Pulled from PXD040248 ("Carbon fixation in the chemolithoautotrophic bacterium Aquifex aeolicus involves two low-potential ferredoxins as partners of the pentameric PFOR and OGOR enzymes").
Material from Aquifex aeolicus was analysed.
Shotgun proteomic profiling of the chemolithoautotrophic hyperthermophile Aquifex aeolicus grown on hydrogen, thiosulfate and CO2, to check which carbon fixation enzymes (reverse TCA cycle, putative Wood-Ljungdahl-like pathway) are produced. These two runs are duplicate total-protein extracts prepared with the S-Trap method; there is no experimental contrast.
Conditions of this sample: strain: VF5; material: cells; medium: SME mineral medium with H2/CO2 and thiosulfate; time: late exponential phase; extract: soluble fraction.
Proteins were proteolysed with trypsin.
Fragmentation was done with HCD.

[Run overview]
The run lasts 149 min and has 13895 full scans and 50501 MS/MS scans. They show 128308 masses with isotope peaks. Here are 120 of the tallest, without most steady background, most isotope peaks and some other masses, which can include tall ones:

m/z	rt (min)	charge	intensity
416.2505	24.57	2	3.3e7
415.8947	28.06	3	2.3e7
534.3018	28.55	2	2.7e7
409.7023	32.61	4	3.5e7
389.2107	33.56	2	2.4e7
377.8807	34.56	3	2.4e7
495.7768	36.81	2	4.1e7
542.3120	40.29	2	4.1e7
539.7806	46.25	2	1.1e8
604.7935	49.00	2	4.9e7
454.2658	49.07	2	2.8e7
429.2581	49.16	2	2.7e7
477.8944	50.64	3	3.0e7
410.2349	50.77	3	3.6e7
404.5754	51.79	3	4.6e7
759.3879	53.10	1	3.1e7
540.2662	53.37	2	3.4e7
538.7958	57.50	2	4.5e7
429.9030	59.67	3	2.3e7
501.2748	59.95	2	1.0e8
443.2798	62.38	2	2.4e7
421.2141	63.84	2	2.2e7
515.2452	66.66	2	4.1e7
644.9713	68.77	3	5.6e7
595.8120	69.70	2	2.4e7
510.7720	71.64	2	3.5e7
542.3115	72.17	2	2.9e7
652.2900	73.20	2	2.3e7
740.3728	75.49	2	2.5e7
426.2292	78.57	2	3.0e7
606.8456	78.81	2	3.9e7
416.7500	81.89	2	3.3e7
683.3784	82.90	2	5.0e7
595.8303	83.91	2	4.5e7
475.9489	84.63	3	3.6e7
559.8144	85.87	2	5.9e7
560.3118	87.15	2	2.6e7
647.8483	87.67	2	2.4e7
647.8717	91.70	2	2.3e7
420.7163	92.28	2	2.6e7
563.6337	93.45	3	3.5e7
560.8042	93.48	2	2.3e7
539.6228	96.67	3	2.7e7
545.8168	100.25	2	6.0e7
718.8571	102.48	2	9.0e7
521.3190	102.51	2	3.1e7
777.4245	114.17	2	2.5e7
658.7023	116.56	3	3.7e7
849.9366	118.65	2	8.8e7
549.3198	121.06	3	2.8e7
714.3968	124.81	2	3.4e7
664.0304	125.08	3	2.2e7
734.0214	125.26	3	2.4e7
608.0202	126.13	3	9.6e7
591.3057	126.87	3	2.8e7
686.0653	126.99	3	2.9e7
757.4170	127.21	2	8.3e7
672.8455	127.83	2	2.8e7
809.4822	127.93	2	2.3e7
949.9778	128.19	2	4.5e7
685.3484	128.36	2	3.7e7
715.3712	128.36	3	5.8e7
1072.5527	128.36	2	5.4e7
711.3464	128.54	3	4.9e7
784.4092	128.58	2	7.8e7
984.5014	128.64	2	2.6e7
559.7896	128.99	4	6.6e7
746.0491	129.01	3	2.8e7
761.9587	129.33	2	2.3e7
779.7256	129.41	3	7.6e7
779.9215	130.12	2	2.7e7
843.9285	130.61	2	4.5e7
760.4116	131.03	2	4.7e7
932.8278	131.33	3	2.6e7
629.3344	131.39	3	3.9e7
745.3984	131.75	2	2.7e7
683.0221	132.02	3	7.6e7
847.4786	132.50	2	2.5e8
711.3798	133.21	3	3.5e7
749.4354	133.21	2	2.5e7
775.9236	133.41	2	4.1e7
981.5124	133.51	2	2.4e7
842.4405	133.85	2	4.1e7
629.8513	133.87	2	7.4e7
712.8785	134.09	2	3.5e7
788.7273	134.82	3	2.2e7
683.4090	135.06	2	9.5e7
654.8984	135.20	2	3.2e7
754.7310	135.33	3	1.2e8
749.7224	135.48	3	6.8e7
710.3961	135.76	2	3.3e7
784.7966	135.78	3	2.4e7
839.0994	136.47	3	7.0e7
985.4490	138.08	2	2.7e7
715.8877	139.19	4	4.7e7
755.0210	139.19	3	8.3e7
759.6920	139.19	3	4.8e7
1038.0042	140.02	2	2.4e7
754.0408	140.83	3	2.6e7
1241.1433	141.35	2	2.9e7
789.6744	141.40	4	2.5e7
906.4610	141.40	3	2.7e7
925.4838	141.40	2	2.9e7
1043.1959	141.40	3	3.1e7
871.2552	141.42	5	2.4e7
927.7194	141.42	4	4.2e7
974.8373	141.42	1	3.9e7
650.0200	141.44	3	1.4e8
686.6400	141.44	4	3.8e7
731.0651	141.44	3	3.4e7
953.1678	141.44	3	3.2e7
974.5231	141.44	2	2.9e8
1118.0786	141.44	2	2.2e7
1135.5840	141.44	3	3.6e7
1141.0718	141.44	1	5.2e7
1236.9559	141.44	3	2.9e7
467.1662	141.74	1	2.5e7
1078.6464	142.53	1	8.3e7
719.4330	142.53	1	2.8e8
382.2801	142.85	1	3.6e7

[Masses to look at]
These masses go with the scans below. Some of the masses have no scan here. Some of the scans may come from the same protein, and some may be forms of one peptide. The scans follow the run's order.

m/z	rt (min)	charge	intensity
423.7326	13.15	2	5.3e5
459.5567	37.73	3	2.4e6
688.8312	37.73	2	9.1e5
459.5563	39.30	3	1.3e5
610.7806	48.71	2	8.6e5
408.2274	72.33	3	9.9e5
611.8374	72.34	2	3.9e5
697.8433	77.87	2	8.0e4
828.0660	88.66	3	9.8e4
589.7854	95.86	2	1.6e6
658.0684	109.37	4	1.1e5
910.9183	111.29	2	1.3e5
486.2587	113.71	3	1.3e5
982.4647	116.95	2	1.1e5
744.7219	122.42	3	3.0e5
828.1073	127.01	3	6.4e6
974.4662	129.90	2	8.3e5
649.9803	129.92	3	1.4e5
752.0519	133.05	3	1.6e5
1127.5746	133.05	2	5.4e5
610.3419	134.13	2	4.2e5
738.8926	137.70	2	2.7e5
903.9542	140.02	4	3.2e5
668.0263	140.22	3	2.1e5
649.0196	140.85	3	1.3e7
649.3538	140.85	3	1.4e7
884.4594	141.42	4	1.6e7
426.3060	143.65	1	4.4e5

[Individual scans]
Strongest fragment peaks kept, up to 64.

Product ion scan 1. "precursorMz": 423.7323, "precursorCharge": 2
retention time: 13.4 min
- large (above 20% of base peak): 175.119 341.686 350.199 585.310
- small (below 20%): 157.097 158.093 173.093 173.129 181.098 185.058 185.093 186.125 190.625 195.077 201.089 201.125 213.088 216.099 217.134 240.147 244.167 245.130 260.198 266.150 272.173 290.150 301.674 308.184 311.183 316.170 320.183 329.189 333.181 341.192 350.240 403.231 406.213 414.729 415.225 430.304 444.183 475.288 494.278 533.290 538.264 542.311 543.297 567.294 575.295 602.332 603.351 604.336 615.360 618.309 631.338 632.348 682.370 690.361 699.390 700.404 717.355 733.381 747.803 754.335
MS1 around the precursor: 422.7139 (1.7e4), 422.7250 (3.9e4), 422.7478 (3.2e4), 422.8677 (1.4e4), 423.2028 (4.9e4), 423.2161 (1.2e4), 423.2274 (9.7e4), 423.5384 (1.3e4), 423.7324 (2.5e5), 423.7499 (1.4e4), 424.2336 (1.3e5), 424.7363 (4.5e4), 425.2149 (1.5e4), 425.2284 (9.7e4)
Assignments: y1 +R at 175.12, y2 +P at 272.17, y5 +SSR at 602.33, y5^2+ at 301.67, y6 +P at 699.39, y6^2+ at 350.20, b2 +FP at 245.13, b5 +SSR at 575.30, y1-NH3 at 158.09, y5-NH3 at 585.31, y6-NH3 at 682.37, y6-H2O^2+ at 341.19, y6-NH3^2+ at 341.69, a2 at 217.13, p-H2O^2+ at 414.73, p-NH3^2+ at 415.23, int. PS-CO at 157.10, int. PS at 185.09
Interpretation: FPSSRPR
ID confidence: 0.30

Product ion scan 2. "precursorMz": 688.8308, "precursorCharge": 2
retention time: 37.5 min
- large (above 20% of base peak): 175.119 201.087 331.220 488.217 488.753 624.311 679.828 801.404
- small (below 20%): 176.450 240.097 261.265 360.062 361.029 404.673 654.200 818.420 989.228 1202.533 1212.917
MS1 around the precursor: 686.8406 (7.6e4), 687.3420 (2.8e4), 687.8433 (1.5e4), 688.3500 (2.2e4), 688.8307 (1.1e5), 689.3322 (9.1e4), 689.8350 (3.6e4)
Assignments: y1 +R at 175.12, y2 +R at 331.22, y7 at 818.42, y9^2+ +SA at 488.75, y12^2+ +AAE at 624.31, b2 +EA at 201.09, b12 at 1202.53, y7-NH3 at 801.40, p-H2O^2+ at 679.83, int. PAFGD at 488.22
Interpretation: EAAESAPAFGDRR
ID confidence: 0.99

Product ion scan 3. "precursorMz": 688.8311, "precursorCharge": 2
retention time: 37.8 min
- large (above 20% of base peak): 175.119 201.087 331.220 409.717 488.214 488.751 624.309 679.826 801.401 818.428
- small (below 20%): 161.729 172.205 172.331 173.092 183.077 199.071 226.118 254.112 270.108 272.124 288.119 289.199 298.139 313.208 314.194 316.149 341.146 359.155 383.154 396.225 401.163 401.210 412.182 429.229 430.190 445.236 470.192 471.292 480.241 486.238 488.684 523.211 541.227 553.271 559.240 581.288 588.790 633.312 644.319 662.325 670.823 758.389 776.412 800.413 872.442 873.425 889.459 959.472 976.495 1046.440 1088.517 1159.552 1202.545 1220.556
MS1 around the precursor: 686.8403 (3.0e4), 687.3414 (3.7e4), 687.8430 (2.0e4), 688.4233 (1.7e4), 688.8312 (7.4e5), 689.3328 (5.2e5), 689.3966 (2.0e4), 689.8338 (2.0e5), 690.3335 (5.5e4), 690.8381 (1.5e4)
The same precursor as scan 2 and at about the same time. The peaks in common include scan 2's b2, b12, y1, y2, y7, y9^2+ and y12^2+.
Assignments: y1 +R at 175.12, y2 +R at 331.22, y7 at 818.43, y7^2+ at 409.72, y8 +A at 889.46, y8^2+ at 445.24, y9 +S at 976.50, y9^2+ at 488.75, y10^2+ +E at 553.27, y11^2+ +A at 588.79, y12^2+ +A at 624.31, b2 +EA at 201.09, b3 +A at 272.12, b4 +E at 401.16, b6 +SA at 559.24, b11 at 1046.44, b12 +R at 1202.55, y2-H2O at 313.21, y2-NH3 at 314.19, y4-NH3 at 486.24, y5-NH3 at 633.31, y7-H2O at 800.41, y7-NH3 at 801.40, y8-NH3 at 872.44, y9-NH3 at 959.47, y9-NH3^2+ at 480.24, y10-NH3 at 1088.52, y11-NH3 at 1159.55, b2-H2O at 183.08, b3-H2O at 254.11, b4-H2O at 383.15, b5-H2O at 470.19, b6-H2O at 541.23, a2 at 173.09, p-H2O^2+ at 679.83, int. AES-H2O at 270.11, int. AES at 288.12, int. AAES at 359.16, int. PAFGD at 488.21, int. PAFGDR at 644.32
Interpretation: EAAESAPAFGDRR
ID confidence: 0.99

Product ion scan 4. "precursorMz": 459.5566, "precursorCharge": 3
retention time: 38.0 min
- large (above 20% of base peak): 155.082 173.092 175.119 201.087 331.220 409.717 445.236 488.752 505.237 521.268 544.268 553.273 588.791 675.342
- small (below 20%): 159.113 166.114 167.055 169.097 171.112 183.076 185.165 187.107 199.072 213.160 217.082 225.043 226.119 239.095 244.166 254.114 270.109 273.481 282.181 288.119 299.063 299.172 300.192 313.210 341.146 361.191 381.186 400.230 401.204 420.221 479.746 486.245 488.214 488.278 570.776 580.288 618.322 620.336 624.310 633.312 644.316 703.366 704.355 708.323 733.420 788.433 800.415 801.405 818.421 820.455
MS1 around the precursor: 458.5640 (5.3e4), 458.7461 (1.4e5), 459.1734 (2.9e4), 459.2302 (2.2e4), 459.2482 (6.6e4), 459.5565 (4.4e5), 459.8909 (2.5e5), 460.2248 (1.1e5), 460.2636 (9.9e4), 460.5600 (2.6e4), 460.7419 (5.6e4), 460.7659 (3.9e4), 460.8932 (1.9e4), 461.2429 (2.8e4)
Same neutral mass as scan 3, at another charge and at about the same time. Shared peaks include scan 3's y2, y7, y7^2+, y8^2+, y9^2+, y10^2+, y11^2+ and y12^2+.
Assignments: y1 +R at 175.12, y2 +R at 331.22, y2^2+ at 166.11, y6^2+ at 361.19, y7 +P at 818.42, y7^2+ at 409.72, y8^2+ +A at 445.24, y9^2+ +S at 488.75, y10^2+ +E at 553.27, y11^2+ +A at 588.79, y12^2+ +A at 624.31, b2 +EA at 201.09, y2-H2O at 313.21, y4-NH3 at 486.25, y5-NH3 at 633.31, y6-H2O at 703.37, y7-H2O at 800.42, y7-NH3 at 801.41, y7-NH3^2+ at 401.20, y9-H2O^2+ at 479.75, y10-H2O^2+ at 544.27, b2-H2O at 183.08, b3-H2O at 254.11, a2 at 173.09, int. AP at 169.10, int. ES-H2O at 199.07, int. ES at 217.08, int. AES-H2O at 270.11, int. AES at 288.12, int. PAFGD at 488.21, int. PAFGDR at 644.32
Interpretation: EAAESAPAFGDRR
ID confidence: 0.99
Probable co-eluting peptide: VSLVTGSTR (2+), giving b2 at 187.11, b3 at 300.19, y4 at 420.22, y5 at 521.27, y6 at 620.34, y7 at 733.42, y8 at 820.46

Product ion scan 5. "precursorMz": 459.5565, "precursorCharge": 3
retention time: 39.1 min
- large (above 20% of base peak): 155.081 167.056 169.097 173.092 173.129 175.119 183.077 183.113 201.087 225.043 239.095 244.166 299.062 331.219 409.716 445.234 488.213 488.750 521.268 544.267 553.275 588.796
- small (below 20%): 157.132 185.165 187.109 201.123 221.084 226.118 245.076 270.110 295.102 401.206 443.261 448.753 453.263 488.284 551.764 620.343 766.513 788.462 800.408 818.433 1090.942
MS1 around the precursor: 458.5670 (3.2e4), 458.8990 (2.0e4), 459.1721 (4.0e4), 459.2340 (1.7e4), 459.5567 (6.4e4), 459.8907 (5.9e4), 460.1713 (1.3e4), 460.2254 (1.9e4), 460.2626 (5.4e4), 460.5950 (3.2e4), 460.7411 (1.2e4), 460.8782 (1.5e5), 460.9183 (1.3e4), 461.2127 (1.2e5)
The same neutral mass as scan 3, in a different charge state. The peaks in common include scan 3's y1, y2, y7, y7^2+, y8^2+, y9^2+, y10^2+ and y11^2+.
Assignments: y1 +R at 175.12, y2 +R at 331.22, y7 at 818.43, y7^2+ at 409.72, y8^2+ +A at 445.23, y9^2+ +S at 488.75, y10^2+ +E at 553.28, y11^2+ +A at 588.80, b2 +EA at 201.09, y7-H2O at 800.41, y7-NH3^2+ at 401.21, y10-H2O^2+ at 544.27, b2-H2O at 183.08, a2 at 173.09, int. AP at 169.10, int. PAFGD at 488.21
Interpretation: EAAESAPAFGDRR
ID confidence: 0.99

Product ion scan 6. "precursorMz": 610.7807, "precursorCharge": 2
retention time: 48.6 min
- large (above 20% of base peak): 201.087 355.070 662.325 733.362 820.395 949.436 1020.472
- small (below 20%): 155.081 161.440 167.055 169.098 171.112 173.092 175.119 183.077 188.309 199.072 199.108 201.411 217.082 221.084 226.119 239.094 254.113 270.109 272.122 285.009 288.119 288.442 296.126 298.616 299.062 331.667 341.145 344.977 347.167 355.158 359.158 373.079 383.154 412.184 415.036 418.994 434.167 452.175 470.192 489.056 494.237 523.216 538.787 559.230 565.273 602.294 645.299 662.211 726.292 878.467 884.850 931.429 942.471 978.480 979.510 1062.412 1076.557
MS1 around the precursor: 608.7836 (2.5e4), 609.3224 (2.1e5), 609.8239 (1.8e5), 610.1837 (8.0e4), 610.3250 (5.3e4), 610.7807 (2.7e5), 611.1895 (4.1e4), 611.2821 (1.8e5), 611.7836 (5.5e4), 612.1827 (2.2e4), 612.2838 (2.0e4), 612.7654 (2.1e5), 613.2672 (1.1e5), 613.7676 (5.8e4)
Against scan 2, this peptide measures about 156.10 Da lighter. Shared peaks include scan 2's b2 and y1. Shifted by that mass: scan 2's y7 to 662.33 (y6 here).
Assignments: y1 +R at 175.12, y3 +GD at 347.17, y4 +F at 494.24, y5 +A at 565.27, y6 +P at 662.33, y6^2+ at 331.67, y7 +A at 733.36, y8 +S at 820.40, y9 +E at 949.44, y10 +A at 1020.47, b2 +EA at 201.09, b3 +A at 272.12, b6 +ESA at 559.23, y6-NH3 at 645.30, b2-H2O at 183.08, b3-H2O at 254.11, b4-H2O at 383.15, b5-H2O at 470.19, a2 at 173.09, int. AP at 169.10, int. ES-H2O at 199.07, int. ES at 217.08, int. AES-H2O at 270.11, int. AES at 288.12, int. AAES at 359.16
Interpretation: EAAESAPAFGDR
ID confidence: 0.99

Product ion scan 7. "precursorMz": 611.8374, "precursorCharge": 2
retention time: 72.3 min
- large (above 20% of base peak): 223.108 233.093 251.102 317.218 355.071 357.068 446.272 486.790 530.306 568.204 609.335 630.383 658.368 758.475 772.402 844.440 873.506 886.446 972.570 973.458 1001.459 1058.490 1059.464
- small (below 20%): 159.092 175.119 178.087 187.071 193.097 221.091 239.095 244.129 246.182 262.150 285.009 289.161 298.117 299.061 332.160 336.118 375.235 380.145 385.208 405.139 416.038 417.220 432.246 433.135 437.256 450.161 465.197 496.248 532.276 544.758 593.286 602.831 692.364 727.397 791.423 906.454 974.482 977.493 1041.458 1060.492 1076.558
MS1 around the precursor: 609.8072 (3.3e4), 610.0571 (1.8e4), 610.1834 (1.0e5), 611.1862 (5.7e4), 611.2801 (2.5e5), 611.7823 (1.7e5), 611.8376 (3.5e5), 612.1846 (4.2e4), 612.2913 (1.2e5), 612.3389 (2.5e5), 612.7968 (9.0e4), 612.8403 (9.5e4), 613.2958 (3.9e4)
Assignments: y2 +VK at 246.18, y3 +A at 317.22, y4 +D at 432.25, y6 +VV at 630.38, y7 +K at 758.48, y8 +D at 873.51, y8^2+ at 437.26, y9 +V at 972.57, y9^2+ at 486.79, y10^2+ +S at 530.31, b2 +YS at 251.10, b4 +VD at 465.20, b5 +K at 593.29, b6 +V at 692.36, b7 +V at 791.42, b8 +D at 906.45, b9 +A at 977.49, b10 +V at 1076.56, b2-H2O at 233.09, b3-H2O at 332.16, a2 at 223.11, p-H2O^2+ at 602.83, int. DA at 187.07, int. DK at 244.13, int. VVDA at 385.21
Interpretation: YSVDKVVDAVK
ID confidence: 0.99
Probable co-eluting peptide: YGDNYYALSR (2+), giving y1 at 175.12, b2 at 221.09, y2 at 262.15, b3 at 336.12, y3 at 375.24, y4 at 446.27, b4 at 450.16, y5 at 609.34, y6 at 772.40, y7 at 886.45, y9 at 1058.49

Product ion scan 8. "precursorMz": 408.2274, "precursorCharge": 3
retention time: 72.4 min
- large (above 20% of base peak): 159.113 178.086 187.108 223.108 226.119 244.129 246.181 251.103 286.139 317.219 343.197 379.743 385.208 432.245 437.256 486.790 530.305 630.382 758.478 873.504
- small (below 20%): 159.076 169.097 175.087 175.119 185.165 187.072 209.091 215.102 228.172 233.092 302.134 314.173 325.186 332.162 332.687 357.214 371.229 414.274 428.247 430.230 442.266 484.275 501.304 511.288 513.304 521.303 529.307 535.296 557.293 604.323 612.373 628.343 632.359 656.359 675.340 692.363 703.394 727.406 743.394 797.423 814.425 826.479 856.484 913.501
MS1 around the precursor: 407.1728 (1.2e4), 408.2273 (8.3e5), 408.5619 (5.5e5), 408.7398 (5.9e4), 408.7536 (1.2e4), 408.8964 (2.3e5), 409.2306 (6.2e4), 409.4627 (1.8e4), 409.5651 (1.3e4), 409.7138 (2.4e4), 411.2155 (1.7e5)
The same neutral mass as scan 7, at another charge and at about the same time. Shared peaks include scan 7's y3, y4, y6, y7, y8, y8^2+, y9^2+ and y10^2+.
Assignments: y2 +VK at 246.18, y3 +A at 317.22, y3^2+ at 159.11, y4 +D at 432.25, y6 +VV at 630.38, y7 +K at 758.48, y7^2+ at 379.74, y8 +D at 873.50, y8^2+ at 437.26, y9^2+ +V at 486.79, y10^2+ +S at 530.31, b2 +YS at 251.10, b6 at 692.36, y2-H2O at 228.17, y5-H2O at 513.30, y6-H2O at 612.37, y7-NH3^2+ at 371.23, y8-NH3 at 856.48, y8-H2O^2+ at 428.25, y10-H2O^2+ at 521.30, b2-H2O at 233.09, b3-H2O at 332.16, b6-NH3 at 675.34, a2 at 223.11, int. DA-CO at 159.08, int. SV-H2O at 169.10, int. DA at 187.07, int. SV at 187.11, int. VD at 215.10, int. DK at 244.13, int. VDA at 286.14, int. SVD at 302.13, int. VVD at 314.17, int. VDK at 343.20, int. VVDA at 385.21, int. SVDK at 430.23, int. VDKV at 442.27
Interpretation: YSVDKVVDAVK
ID confidence: 0.99

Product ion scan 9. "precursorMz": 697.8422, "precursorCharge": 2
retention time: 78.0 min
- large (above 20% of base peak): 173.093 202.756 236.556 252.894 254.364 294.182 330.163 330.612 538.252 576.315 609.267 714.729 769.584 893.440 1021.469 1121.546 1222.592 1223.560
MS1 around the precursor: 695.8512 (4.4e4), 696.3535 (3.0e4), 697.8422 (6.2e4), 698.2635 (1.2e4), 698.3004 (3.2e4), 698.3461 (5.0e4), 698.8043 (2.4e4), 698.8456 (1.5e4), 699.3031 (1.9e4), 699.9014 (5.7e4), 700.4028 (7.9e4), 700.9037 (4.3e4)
Assignments: none
Interpretation: no reliable match

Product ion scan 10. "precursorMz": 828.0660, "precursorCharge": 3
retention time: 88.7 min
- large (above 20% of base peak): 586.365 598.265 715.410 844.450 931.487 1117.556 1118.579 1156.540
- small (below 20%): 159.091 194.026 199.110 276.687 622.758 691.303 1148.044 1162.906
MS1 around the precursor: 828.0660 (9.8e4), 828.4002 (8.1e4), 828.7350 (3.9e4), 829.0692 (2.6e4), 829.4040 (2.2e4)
Assignments: y5 at 586.37, y6 +E at 715.41, y7 +E at 844.45, y8 +S at 931.49, y9 +W at 1117.56, y20^2+ at 1156.54, W immonium at 159.09
Interpretation: GIPEHKDEVGSDTWSEEGIIQR
ID confidence: 0.90

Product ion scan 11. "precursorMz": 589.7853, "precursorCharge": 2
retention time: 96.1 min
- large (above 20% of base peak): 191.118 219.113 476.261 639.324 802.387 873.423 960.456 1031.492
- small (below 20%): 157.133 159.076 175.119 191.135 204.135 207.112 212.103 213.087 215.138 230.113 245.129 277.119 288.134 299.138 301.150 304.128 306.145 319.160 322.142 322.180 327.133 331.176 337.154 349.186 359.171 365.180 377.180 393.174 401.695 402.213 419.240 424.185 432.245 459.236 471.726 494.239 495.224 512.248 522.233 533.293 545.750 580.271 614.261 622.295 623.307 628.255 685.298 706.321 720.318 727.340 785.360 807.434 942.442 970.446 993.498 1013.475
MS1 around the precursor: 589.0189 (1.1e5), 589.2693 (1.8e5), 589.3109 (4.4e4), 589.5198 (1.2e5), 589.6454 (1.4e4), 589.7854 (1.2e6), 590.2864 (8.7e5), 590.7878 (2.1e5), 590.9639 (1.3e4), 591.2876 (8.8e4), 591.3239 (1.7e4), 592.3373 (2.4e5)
Assignments: y1 +R at 175.12, y3 +PF at 419.24, y4 +G at 476.26, y5 +Y at 639.32, y6 +Y at 802.39, y6^2+ at 401.70, y7 +A at 873.42, y8 +S at 960.46, y9 +A at 1031.49, b2 +FA at 219.11, b3 +S at 306.15, b4 +A at 377.18, y3-NH3 at 402.21, y4-NH3 at 459.24, y5-NH3 at 622.30, y6-NH3 at 785.36, y8-H2O at 942.44, y8-H2O^2+ at 471.73, y9-H2O at 1013.48, b3-H2O at 288.13, b4-H2O at 359.17, b5-H2O at 522.23, b6-H2O at 685.30, a2 at 191.12, a4 at 349.19, int. AS at 159.08, int. ASA-H2O at 212.10, int. ASA at 230.11, int. PF at 245.13, int. YY-CO at 299.14, int. SAY-H2O at 304.13, int. SAY at 322.14, int. YY at 327.13, int. ASAY at 393.17
Interpretation: FASAYYGPFR
ID confidence: 0.99

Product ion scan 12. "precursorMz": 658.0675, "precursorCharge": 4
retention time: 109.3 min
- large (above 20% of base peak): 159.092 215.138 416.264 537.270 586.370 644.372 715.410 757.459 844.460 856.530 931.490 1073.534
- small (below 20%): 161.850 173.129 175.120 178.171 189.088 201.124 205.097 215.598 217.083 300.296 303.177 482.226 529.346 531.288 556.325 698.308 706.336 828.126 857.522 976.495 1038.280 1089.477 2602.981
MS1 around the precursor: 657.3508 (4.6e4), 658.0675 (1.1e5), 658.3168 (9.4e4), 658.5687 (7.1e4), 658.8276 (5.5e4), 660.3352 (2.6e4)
Relative to scan 10, this peptide measures about 147.06 Da heavier. Shared peaks include that scan's y5, y6, y7 and y8.
Assignments: y1 +R at 175.12, y2 +Q at 303.18, y3 +I at 416.26, y4 +I at 529.35, y5 +G at 586.37, y6 +E at 715.41, y7 +E at 844.46, y8 +S at 931.49, b2 +FG at 205.10, b13^2+ at 706.34, int. DT-CO at 189.09, int. DT at 217.08, W immonium at 159.09
Interpretation: FGIPEHKDEVGSDTWSEEGIIQR
ID confidence: 0.90

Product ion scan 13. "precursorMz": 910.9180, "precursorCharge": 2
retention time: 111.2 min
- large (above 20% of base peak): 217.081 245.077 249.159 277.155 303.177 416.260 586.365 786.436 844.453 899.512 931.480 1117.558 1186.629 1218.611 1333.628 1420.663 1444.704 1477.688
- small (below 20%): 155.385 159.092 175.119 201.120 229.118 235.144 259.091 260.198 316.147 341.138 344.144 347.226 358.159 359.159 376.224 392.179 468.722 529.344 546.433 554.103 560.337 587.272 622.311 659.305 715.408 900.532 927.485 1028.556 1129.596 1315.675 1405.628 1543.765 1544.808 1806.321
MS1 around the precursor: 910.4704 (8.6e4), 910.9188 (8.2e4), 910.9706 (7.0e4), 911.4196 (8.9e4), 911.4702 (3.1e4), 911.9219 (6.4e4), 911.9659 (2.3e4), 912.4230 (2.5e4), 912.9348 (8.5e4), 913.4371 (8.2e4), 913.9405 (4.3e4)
Against scan 10, this peptide measures about 661.35 Da lighter. Shared peaks include that scan's y5, y6, y7, y8 and y9.
Assignments: y1 +R at 175.12, y2 +Q at 303.18, y3 +I at 416.26, y4 +I at 529.34, y5 +G at 586.37, y6 +E at 715.41, y7 +E at 844.45, y8 +S at 931.48, y9 +W at 1117.56, y10 +T at 1218.61, y11 +D at 1333.63, y12 +S at 1420.66, y13 +G at 1477.69, b2 +DE at 245.08, b3 +V at 344.14, a2 at 217.08, a3 at 316.15, int. EV at 229.12, int. EE at 259.09, W immonium at 159.09
Interpretation: DEVGSDTWSEEGIIQR
ID confidence: 0.99
Probable co-eluting peptide: IYVEEGTEIPENVSLK (2+), giving y2 at 260.20, b2 at 277.16, y3 at 347.23, b3 at 376.22, y5 at 560.34, y7 at 786.44, y8 at 899.51, y9 at 1028.56, y11 at 1186.63, y12 at 1315.68, y13 at 1444.70

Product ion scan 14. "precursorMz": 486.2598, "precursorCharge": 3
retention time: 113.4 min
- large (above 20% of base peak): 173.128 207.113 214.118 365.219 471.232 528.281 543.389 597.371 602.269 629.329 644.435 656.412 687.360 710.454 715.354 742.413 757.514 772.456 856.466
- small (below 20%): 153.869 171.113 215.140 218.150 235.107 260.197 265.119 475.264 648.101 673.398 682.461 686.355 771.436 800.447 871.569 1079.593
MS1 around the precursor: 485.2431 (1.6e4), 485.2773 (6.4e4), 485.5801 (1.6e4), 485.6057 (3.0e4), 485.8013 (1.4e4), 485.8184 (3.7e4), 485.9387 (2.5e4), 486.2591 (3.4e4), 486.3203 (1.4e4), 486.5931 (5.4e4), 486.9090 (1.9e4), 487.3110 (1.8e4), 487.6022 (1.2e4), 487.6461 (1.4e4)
Assignments: y2 +AK at 218.15, y3 +F at 365.22, y4 +Y at 528.28, y5 +T at 629.33, y6 +I at 742.41, b5 at 471.23, b6 +M at 602.27, b7 +I at 715.35, a7 at 687.36
Interpretation: RAGADMIITYFAK
ID confidence: 0.99

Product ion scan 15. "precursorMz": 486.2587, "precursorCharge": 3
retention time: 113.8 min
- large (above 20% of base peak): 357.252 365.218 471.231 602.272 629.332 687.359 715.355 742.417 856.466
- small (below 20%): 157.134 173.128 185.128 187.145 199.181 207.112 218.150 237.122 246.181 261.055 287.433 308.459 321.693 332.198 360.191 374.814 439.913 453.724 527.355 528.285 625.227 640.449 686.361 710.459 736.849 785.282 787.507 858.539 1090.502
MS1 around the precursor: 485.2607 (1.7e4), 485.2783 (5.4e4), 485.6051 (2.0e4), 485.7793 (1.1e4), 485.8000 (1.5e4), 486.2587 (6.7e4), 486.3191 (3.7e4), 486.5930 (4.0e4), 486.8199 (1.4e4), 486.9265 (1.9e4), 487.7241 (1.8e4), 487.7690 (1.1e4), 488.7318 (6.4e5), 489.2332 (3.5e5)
Same precursor as scan 14 and at about the same time. Recurring here: scan 14's b5, b6, b7, y2, y3, y4, y5 and y6.
Assignments: y2 +AK at 218.15, y3 +F at 365.22, y4 +Y at 528.29, y5 +T at 629.33, y6 +I at 742.42, b5 at 471.23, b6 +M at 602.27, b7 +I at 715.36, a7 at 687.36
Interpretation: RAGADMIITYFAK
ID confidence: 0.99
Probable co-eluting peptide: IAFIAVPIK (2+), giving b2 at 185.13, b3 at 332.20, y3 at 357.25, y5 at 527.36, y7 at 787.51

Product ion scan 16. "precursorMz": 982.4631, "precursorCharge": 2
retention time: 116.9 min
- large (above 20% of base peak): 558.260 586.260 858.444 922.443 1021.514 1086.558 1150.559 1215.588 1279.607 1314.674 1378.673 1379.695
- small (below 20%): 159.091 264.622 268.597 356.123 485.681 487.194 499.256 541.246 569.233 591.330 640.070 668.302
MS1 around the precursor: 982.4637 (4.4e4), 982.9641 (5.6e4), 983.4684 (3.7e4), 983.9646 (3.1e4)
Assignments: y5 at 591.33, y8 +PSM(+15.99) at 922.44, y9 +V at 1021.51, y10 +E at 1150.56, y11 +E at 1279.61, y12 +V at 1378.67, b4 at 487.19, b5 +V at 586.26, y8-CH4SO at 858.44, y10-CH4SO at 1086.56, y12-CH4SO at 1314.67, b5-NH3 at 569.23, b6-NH3 at 668.30, W immonium at 159.09
Interpretation: WGENVVEEVPSM(+15.99)PGVYR
ID confidence: 0.90

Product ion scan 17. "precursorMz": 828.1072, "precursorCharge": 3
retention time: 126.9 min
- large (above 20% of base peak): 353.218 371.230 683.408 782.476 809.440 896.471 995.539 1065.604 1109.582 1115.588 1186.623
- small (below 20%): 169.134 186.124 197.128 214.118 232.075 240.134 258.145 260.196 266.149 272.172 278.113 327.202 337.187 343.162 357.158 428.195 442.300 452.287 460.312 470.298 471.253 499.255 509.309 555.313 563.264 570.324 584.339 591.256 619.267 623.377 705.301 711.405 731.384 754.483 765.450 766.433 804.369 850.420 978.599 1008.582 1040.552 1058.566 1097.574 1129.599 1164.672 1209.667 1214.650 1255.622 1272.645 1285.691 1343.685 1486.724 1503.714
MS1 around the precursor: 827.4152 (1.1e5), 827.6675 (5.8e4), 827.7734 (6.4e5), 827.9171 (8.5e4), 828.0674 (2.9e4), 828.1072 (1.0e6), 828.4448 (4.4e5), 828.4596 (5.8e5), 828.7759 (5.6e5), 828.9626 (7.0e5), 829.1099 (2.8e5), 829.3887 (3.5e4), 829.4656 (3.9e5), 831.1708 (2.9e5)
Assignments: y2 +IK at 260.20, y4 +SL at 460.31, y5 +Y at 623.38, y7 +GE at 809.44, y8 +S at 896.47, y9 +V at 995.54, y10 +N at 1109.58, y11 +Y at 1272.65, y12 +A at 1343.69, y13 +C(+57.02) at 1503.71, y15^2+ +PV at 850.42, b4 at 471.25, b5 +V at 570.32, b6 +L at 683.41, b7 +V at 782.48, b9 +PV at 978.60, b11 +C(+57.02)A at 1209.67, y4-H2O at 442.30, y11-NH3 at 1255.62, b7-NH3 at 765.45, a7 at 754.48, int. VP-CO at 169.13, int. NV-CO at 186.12, int. VP at 197.13, int. NV at 214.12, int. C(+57.02)A at 232.08, int. KE-H2O at 240.13, int. KE at 258.15, int. YN at 278.11, int. NVL at 327.20, int. ENV at 343.16, int. PVC(+57.02) at 357.16, int. PVC(+57.02)A at 428.20, int. PVC(+57.02)AY at 591.26, int. PVC(+57.02)AYN at 705.30
Interpretation: VKENVLVPVC(+57.02)AYNVSGEYSLIK at M+1
ID confidence: 0.99

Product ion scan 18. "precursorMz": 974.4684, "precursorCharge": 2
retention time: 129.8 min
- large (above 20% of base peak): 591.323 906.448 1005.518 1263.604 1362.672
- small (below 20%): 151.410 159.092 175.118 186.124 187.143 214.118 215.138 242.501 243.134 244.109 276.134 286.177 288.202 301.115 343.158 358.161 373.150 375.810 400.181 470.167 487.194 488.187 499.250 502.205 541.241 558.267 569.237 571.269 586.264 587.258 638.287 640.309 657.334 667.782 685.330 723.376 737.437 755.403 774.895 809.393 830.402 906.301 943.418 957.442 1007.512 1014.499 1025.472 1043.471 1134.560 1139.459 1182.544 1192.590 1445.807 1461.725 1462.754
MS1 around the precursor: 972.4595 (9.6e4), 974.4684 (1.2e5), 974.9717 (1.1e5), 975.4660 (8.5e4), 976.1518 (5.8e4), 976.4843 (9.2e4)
Relative to scan 16, this peptide measures about 15.99 Da lighter. Recurring here: that scan's b4, b5 and y5. Shifted by that mass: that scan's y8 to 906.45, y9 to 1005.52, y10 to 1134.56, y11 to 1263.60, y12 to 1362.67.
Assignments: y1 +R at 175.12, y5 at 591.32, y7 +SM at 809.39, y8 +P at 906.45, y9 +V at 1005.52, y10 +E at 1134.56, y11 +E at 1263.60, y12 +V at 1362.67, y13 +V at 1461.73, b2 +WG at 244.11, b3 +E at 373.15, b4 +N at 487.19, b5 +V at 586.26, b6 +V at 685.33, b8 +EE at 943.42, b4-NH3 at 470.17, b5-NH3 at 569.24, a5 at 558.27, a6 at 657.33, int. NV-CO at 186.12, int. NV at 214.12, int. GEN at 301.12, int. ENV at 343.16, int. VEE at 358.16, int. GENV at 400.18, W immonium at 159.09
Interpretation: WGENVVEEVPSMPGVYR
ID confidence: 0.99

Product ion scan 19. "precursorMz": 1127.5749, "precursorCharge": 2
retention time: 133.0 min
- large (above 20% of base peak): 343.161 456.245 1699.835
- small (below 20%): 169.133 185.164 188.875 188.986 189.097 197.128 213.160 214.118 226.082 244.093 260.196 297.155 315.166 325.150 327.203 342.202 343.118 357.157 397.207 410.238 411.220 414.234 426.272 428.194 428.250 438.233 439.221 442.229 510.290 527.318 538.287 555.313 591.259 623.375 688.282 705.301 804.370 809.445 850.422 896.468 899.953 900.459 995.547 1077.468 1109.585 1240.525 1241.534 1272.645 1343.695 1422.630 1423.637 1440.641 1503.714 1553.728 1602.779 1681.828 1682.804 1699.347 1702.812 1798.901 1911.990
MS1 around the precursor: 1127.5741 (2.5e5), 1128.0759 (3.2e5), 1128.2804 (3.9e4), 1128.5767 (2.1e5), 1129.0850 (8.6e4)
Assignments: y2 +IK at 260.20, y5 +YSL at 623.38, y7 +GE at 809.45, y8 +S at 896.47, y9 +V at 995.55, y10 +N at 1109.59, y11 +Y at 1272.65, y13 +C(+57.02)A at 1503.71, y14 +V at 1602.78, y15 +P at 1699.84, y15^2+ at 850.42, y16 +V at 1798.90, y16^2+ at 899.95, y17 +L at 1911.99, b2 +EN at 244.09, b3 +V at 343.16, b4 +L at 456.25, b5 +V at 555.31, y15-H2O at 1681.83, y15-NH3 at 1682.80, b2-H2O at 226.08, b3-H2O at 325.15, b4-H2O at 438.23, b4-NH3 at 439.22, b5-NH3 at 538.29, a3 at 315.17, a4 at 428.25, a5 at 527.32, int. VP-CO at 169.13, int. VL-CO at 185.16, int. VP at 197.13, int. VL at 213.16, int. NV at 214.12, int. NVL at 327.20, int. PVC(+57.02) at 357.16, int. NVLV at 426.27, int. PVC(+57.02)A at 428.19, int. PVC(+57.02)AY at 591.26, int. PVC(+57.02)AYN at 705.30
Interpretation: ENVLVPVC(+57.02)AYNVSGEYSLIK
ID confidence: 0.99

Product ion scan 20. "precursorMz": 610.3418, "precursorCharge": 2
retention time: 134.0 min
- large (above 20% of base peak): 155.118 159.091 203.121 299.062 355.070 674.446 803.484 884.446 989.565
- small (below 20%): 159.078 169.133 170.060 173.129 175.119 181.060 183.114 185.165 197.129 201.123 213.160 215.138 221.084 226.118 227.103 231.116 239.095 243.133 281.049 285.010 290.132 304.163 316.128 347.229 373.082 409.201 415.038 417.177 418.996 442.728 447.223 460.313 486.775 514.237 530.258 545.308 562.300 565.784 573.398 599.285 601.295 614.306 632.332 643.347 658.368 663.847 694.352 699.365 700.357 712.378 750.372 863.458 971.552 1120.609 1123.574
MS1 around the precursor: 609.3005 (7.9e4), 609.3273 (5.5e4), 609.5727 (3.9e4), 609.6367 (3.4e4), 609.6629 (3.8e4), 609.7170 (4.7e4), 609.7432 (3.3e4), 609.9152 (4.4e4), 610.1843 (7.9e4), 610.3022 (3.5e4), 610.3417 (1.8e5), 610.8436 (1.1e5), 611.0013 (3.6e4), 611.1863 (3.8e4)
Assignments: y3 +SIK at 347.23, y4 +L at 460.31, y5 +L at 573.40, y6 +T at 674.45, y7 +E at 803.48, y8 +W at 989.57, y9 +M at 1120.61, b2 +VM at 231.12, y8-H2O at 971.55, y8-NH3^2+ at 486.78, a2 at 203.12, int. WET at 417.18, int. WETL at 530.26, W immonium at 159.09
Interpretation: VMWETLLSIK
ID confidence: 0.99

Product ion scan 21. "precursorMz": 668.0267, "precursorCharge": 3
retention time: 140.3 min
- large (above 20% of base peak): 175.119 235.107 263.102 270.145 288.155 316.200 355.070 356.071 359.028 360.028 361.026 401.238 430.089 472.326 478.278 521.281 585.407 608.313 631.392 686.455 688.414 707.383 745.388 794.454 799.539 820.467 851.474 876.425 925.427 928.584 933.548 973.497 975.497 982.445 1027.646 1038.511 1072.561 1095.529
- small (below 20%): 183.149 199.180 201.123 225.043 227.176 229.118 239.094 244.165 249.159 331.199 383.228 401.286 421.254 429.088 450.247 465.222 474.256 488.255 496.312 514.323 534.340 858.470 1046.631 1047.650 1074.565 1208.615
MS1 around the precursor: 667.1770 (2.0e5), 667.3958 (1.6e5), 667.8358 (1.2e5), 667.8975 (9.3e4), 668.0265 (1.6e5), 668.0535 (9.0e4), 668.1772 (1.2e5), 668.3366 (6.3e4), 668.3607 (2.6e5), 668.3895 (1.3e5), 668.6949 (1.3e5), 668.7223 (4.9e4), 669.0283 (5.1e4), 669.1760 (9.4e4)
Assignments: y1 +R at 175.12, y3 +FV at 421.25, y4 +I at 534.34, y5 +P at 631.39, y5^2+ at 316.20, y6 +Y at 794.45, b8 at 982.45, b9 +L at 1095.53, b10 +I at 1208.62
Interpretation: ETHLTLD(+57.02)DLIYPIFVR
ID confidence: 0.10
Other possibilities: ETHLTLDD(+57.02)LIYPIFVR 0.10; ETH(+57.02)LTLDDLIYPIFVR 0.10; E(+57.02)THLTLDDLIYPIFVR 0.05

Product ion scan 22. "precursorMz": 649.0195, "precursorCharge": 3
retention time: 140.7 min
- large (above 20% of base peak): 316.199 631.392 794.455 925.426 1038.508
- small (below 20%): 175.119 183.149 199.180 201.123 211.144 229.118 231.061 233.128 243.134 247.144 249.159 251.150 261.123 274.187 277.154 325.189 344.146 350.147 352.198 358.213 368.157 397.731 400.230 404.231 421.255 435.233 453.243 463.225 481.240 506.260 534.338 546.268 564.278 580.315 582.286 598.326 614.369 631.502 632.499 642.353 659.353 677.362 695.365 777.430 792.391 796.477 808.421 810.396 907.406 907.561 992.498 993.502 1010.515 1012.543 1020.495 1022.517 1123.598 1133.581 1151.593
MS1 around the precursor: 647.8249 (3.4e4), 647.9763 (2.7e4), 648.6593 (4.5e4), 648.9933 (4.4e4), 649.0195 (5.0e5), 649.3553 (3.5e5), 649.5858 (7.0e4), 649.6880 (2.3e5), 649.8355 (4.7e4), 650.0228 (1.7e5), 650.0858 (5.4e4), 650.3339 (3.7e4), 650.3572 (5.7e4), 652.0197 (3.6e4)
Assignments: y1 +R at 175.12, y2 +V at 274.19, y3 +F at 421.26, y4 +I at 534.34, y5 +P at 631.39, y5^2+ at 316.20, y6 +Y at 794.46, y6^2+ at 397.73, b3 +ETH at 368.16, b4 +L at 481.24, b5 +T at 582.29, b6 +L at 695.37, b7 +D at 810.40, b8 +D at 925.43, b9 +L at 1038.51, b10 +I at 1151.59, y3-NH3 at 404.23, y5-NH3 at 614.37, y6-NH3 at 777.43, b3-H2O at 350.15, b5-H2O at 564.28, b6-H2O at 677.36, b7-H2O at 792.39, b8-H2O at 907.41, b9-H2O at 1020.50, b10-H2O at 1133.58, a4 at 453.24, a9 at 1010.52, a10 at 1123.60, int. PI-CO at 183.15, int. LD-CO at 201.12, int. PI at 211.14, int. LD at 229.12, int. DD at 231.06, int. YP-CO at 233.13, int. FV at 247.14, int. IY-CO at 249.16, int. HL at 251.15, int. YP at 261.12, int. IY at 277.15, int. LDD at 344.15, int. THL at 352.20, int. PIF at 358.21
Interpretation: ETHLTLDDLIYPIFVR
ID confidence: 0.99

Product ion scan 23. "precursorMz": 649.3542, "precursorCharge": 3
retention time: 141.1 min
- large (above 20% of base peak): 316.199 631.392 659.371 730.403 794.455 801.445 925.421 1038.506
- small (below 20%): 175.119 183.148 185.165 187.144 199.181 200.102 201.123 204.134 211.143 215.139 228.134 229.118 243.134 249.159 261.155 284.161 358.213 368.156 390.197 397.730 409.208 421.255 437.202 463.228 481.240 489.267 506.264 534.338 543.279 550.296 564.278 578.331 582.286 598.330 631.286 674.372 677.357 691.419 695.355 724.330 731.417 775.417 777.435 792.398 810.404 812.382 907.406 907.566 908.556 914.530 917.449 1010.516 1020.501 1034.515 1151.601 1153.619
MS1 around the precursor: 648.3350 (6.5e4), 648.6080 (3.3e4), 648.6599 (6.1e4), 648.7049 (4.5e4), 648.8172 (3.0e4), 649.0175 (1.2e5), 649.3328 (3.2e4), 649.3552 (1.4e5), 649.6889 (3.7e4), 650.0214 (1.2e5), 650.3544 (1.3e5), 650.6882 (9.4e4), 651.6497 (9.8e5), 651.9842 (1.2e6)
Assignments: y1 +R at 175.12, y3 +FV at 421.26, y4 +I at 534.34, y5 +P at 631.39, y5^2+ at 316.20, y6 +Y at 794.46, y6^2+ at 397.73, b3 +ETH at 368.16, b4 +L at 481.24, b5 +T at 582.29, b7 +LD at 810.40, b8 +D at 925.42, b9 +L at 1038.51, b10 +I at 1151.60, y6-NH3 at 777.44, b4-H2O at 463.23, b5-H2O at 564.28, b6-H2O at 677.36, b8-H2O at 907.41, b9-H2O at 1020.50, a9 at 1010.52, int. PI-CO at 183.15, int. LT-CO at 187.14, int. LD-CO at 201.12, int. PI at 211.14, int. LT at 215.14, int. LD at 229.12, int. PIF at 358.21
Interpretation: ETHLTLDDLIYPIFVR at M+1
ID confidence: 0.99

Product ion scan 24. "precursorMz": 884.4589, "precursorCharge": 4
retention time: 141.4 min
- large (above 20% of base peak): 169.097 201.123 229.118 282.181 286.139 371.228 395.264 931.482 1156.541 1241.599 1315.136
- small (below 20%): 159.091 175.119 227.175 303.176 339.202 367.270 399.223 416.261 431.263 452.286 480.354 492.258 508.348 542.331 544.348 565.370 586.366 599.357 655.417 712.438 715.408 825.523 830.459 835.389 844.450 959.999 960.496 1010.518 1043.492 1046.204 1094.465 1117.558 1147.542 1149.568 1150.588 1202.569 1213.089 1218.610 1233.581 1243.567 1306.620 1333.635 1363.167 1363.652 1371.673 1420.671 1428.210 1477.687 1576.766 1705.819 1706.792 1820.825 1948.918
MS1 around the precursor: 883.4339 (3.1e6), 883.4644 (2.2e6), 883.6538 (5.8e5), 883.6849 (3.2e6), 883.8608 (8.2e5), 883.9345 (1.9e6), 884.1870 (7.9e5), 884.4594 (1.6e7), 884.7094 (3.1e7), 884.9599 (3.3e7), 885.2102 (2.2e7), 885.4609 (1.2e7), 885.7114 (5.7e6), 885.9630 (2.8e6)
Relative to scan 12, the neutral mass is about 905.57 Da heavier. Recurring here: that scan's y1, y2, y3, y5, y6, y7 and y8.
Assignments: y1 +R at 175.12, y2 +Q at 303.18, y3 +I at 416.26, y5 +GI at 586.37, y6 +E at 715.41, y7 +E at 844.45, y8 +S at 931.48, y9 +W at 1117.56, y10 +T at 1218.61, y11 +D at 1333.64, y12 +S at 1420.67, y13 +G at 1477.69, y14 +V at 1576.77, y16 +DE at 1820.83, y17 +K at 1948.92, y18^2+ +H at 1043.49, y20^2+ +PE at 1156.54, y21^2+ +I at 1213.09, y22^2+ +G at 1241.60, y23^2+ +F at 1315.14, y24^2+ +L at 1371.67, y25^2+ +I at 1428.21, y28^3+ +PAI at 1046.20, b2 +DL at 229.12, b3 +G at 286.14, b4 +I at 399.22, y20-H2O^2+ at 1147.54, y23-NH3^2+ at 1306.62, y24-NH3^2+ at 1363.17, b22-NH3^2+ at 1150.59, a2 at 201.12, a4 at 371.23, int. PA at 169.10, int. II at 227.18, int. IPA at 282.18, int. GIPA at 339.20, int. IPAI at 395.26, int. ILFG at 431.26, int. PEHK at 492.26, int. PAIIL at 508.35, int. PAIILF at 655.42, W immonium at 159.09
Interpretation: DLGIPAIILFGIPEHKDEVGSDTWSEEGIIQR
ID confidence: 0.99

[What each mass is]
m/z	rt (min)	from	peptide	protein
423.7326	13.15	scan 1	FPSSRPR (only a guess)	hemB, if the peptide is right
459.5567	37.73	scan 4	EAAESAPAFGDRR	hemB
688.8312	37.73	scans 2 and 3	EAAESAPAFGDRR	hemB
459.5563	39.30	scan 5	EAAESAPAFGDRR	hemB
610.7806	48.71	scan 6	EAAESAPAFGDR	hemB
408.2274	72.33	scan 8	YSVDKVVDAVK	hemB
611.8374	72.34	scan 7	YSVDKVVDAVK	hemB
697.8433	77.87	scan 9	unknown	-
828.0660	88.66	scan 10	GIPEHKDEVGSDTWSEEGIIQR	hemB
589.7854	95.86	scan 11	FASAYYGPFR	hemB
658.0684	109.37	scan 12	FGIPEHKDEVGSDTWSEEGIIQR	hemB
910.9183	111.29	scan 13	DEVGSDTWSEEGIIQR	hemB
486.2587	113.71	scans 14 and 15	RAGADMIITYFAK	hemB
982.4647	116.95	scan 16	WGENVVEEVPSM(+15.99)PGVYR	hemB
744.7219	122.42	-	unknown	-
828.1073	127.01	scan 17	VKENVLVPVC(+57.02)AYNVSGEYSLIK at M+1	hemB
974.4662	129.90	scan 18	WGENVVEEVPSMPGVYR	hemB
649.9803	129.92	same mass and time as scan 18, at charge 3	WGENVVEEVPSMPGVYR	hemB
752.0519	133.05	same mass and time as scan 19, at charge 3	ENVLVPVC(+57.02)AYNVSGEYSLIK	hemB
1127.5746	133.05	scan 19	ENVLVPVC(+57.02)AYNVSGEYSLIK	hemB
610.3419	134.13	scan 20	VMWETLLSIK	hemB
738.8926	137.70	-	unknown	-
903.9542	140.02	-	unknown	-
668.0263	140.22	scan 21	ETHLTLD(+57.02)DLIYPIFVR (only a guess)	hemB, if the peptide is right
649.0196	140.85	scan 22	ETHLTLDDLIYPIFVR	hemB
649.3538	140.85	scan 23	ETHLTLDDLIYPIFVR at M+1	hemB
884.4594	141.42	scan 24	DLGIPAIILFGIPEHKDEVGSDTWSEEGIIQR	hemB
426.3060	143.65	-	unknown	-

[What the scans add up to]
- Scans 2, 3, 4, 5, 6, 7, 8, 10, 11, 12, 13, 14, 15, 16, 17, 18, 19, 20, 22, 23 and 24: 14 peptides of Delta-aminolevulinic acid dehydratase (hemB, O67876). These scans cover residues 26-69, 73-104, 199-221, 263-284 and 297-319 of its 330 residues. Scans 1 and 21 may belong here too.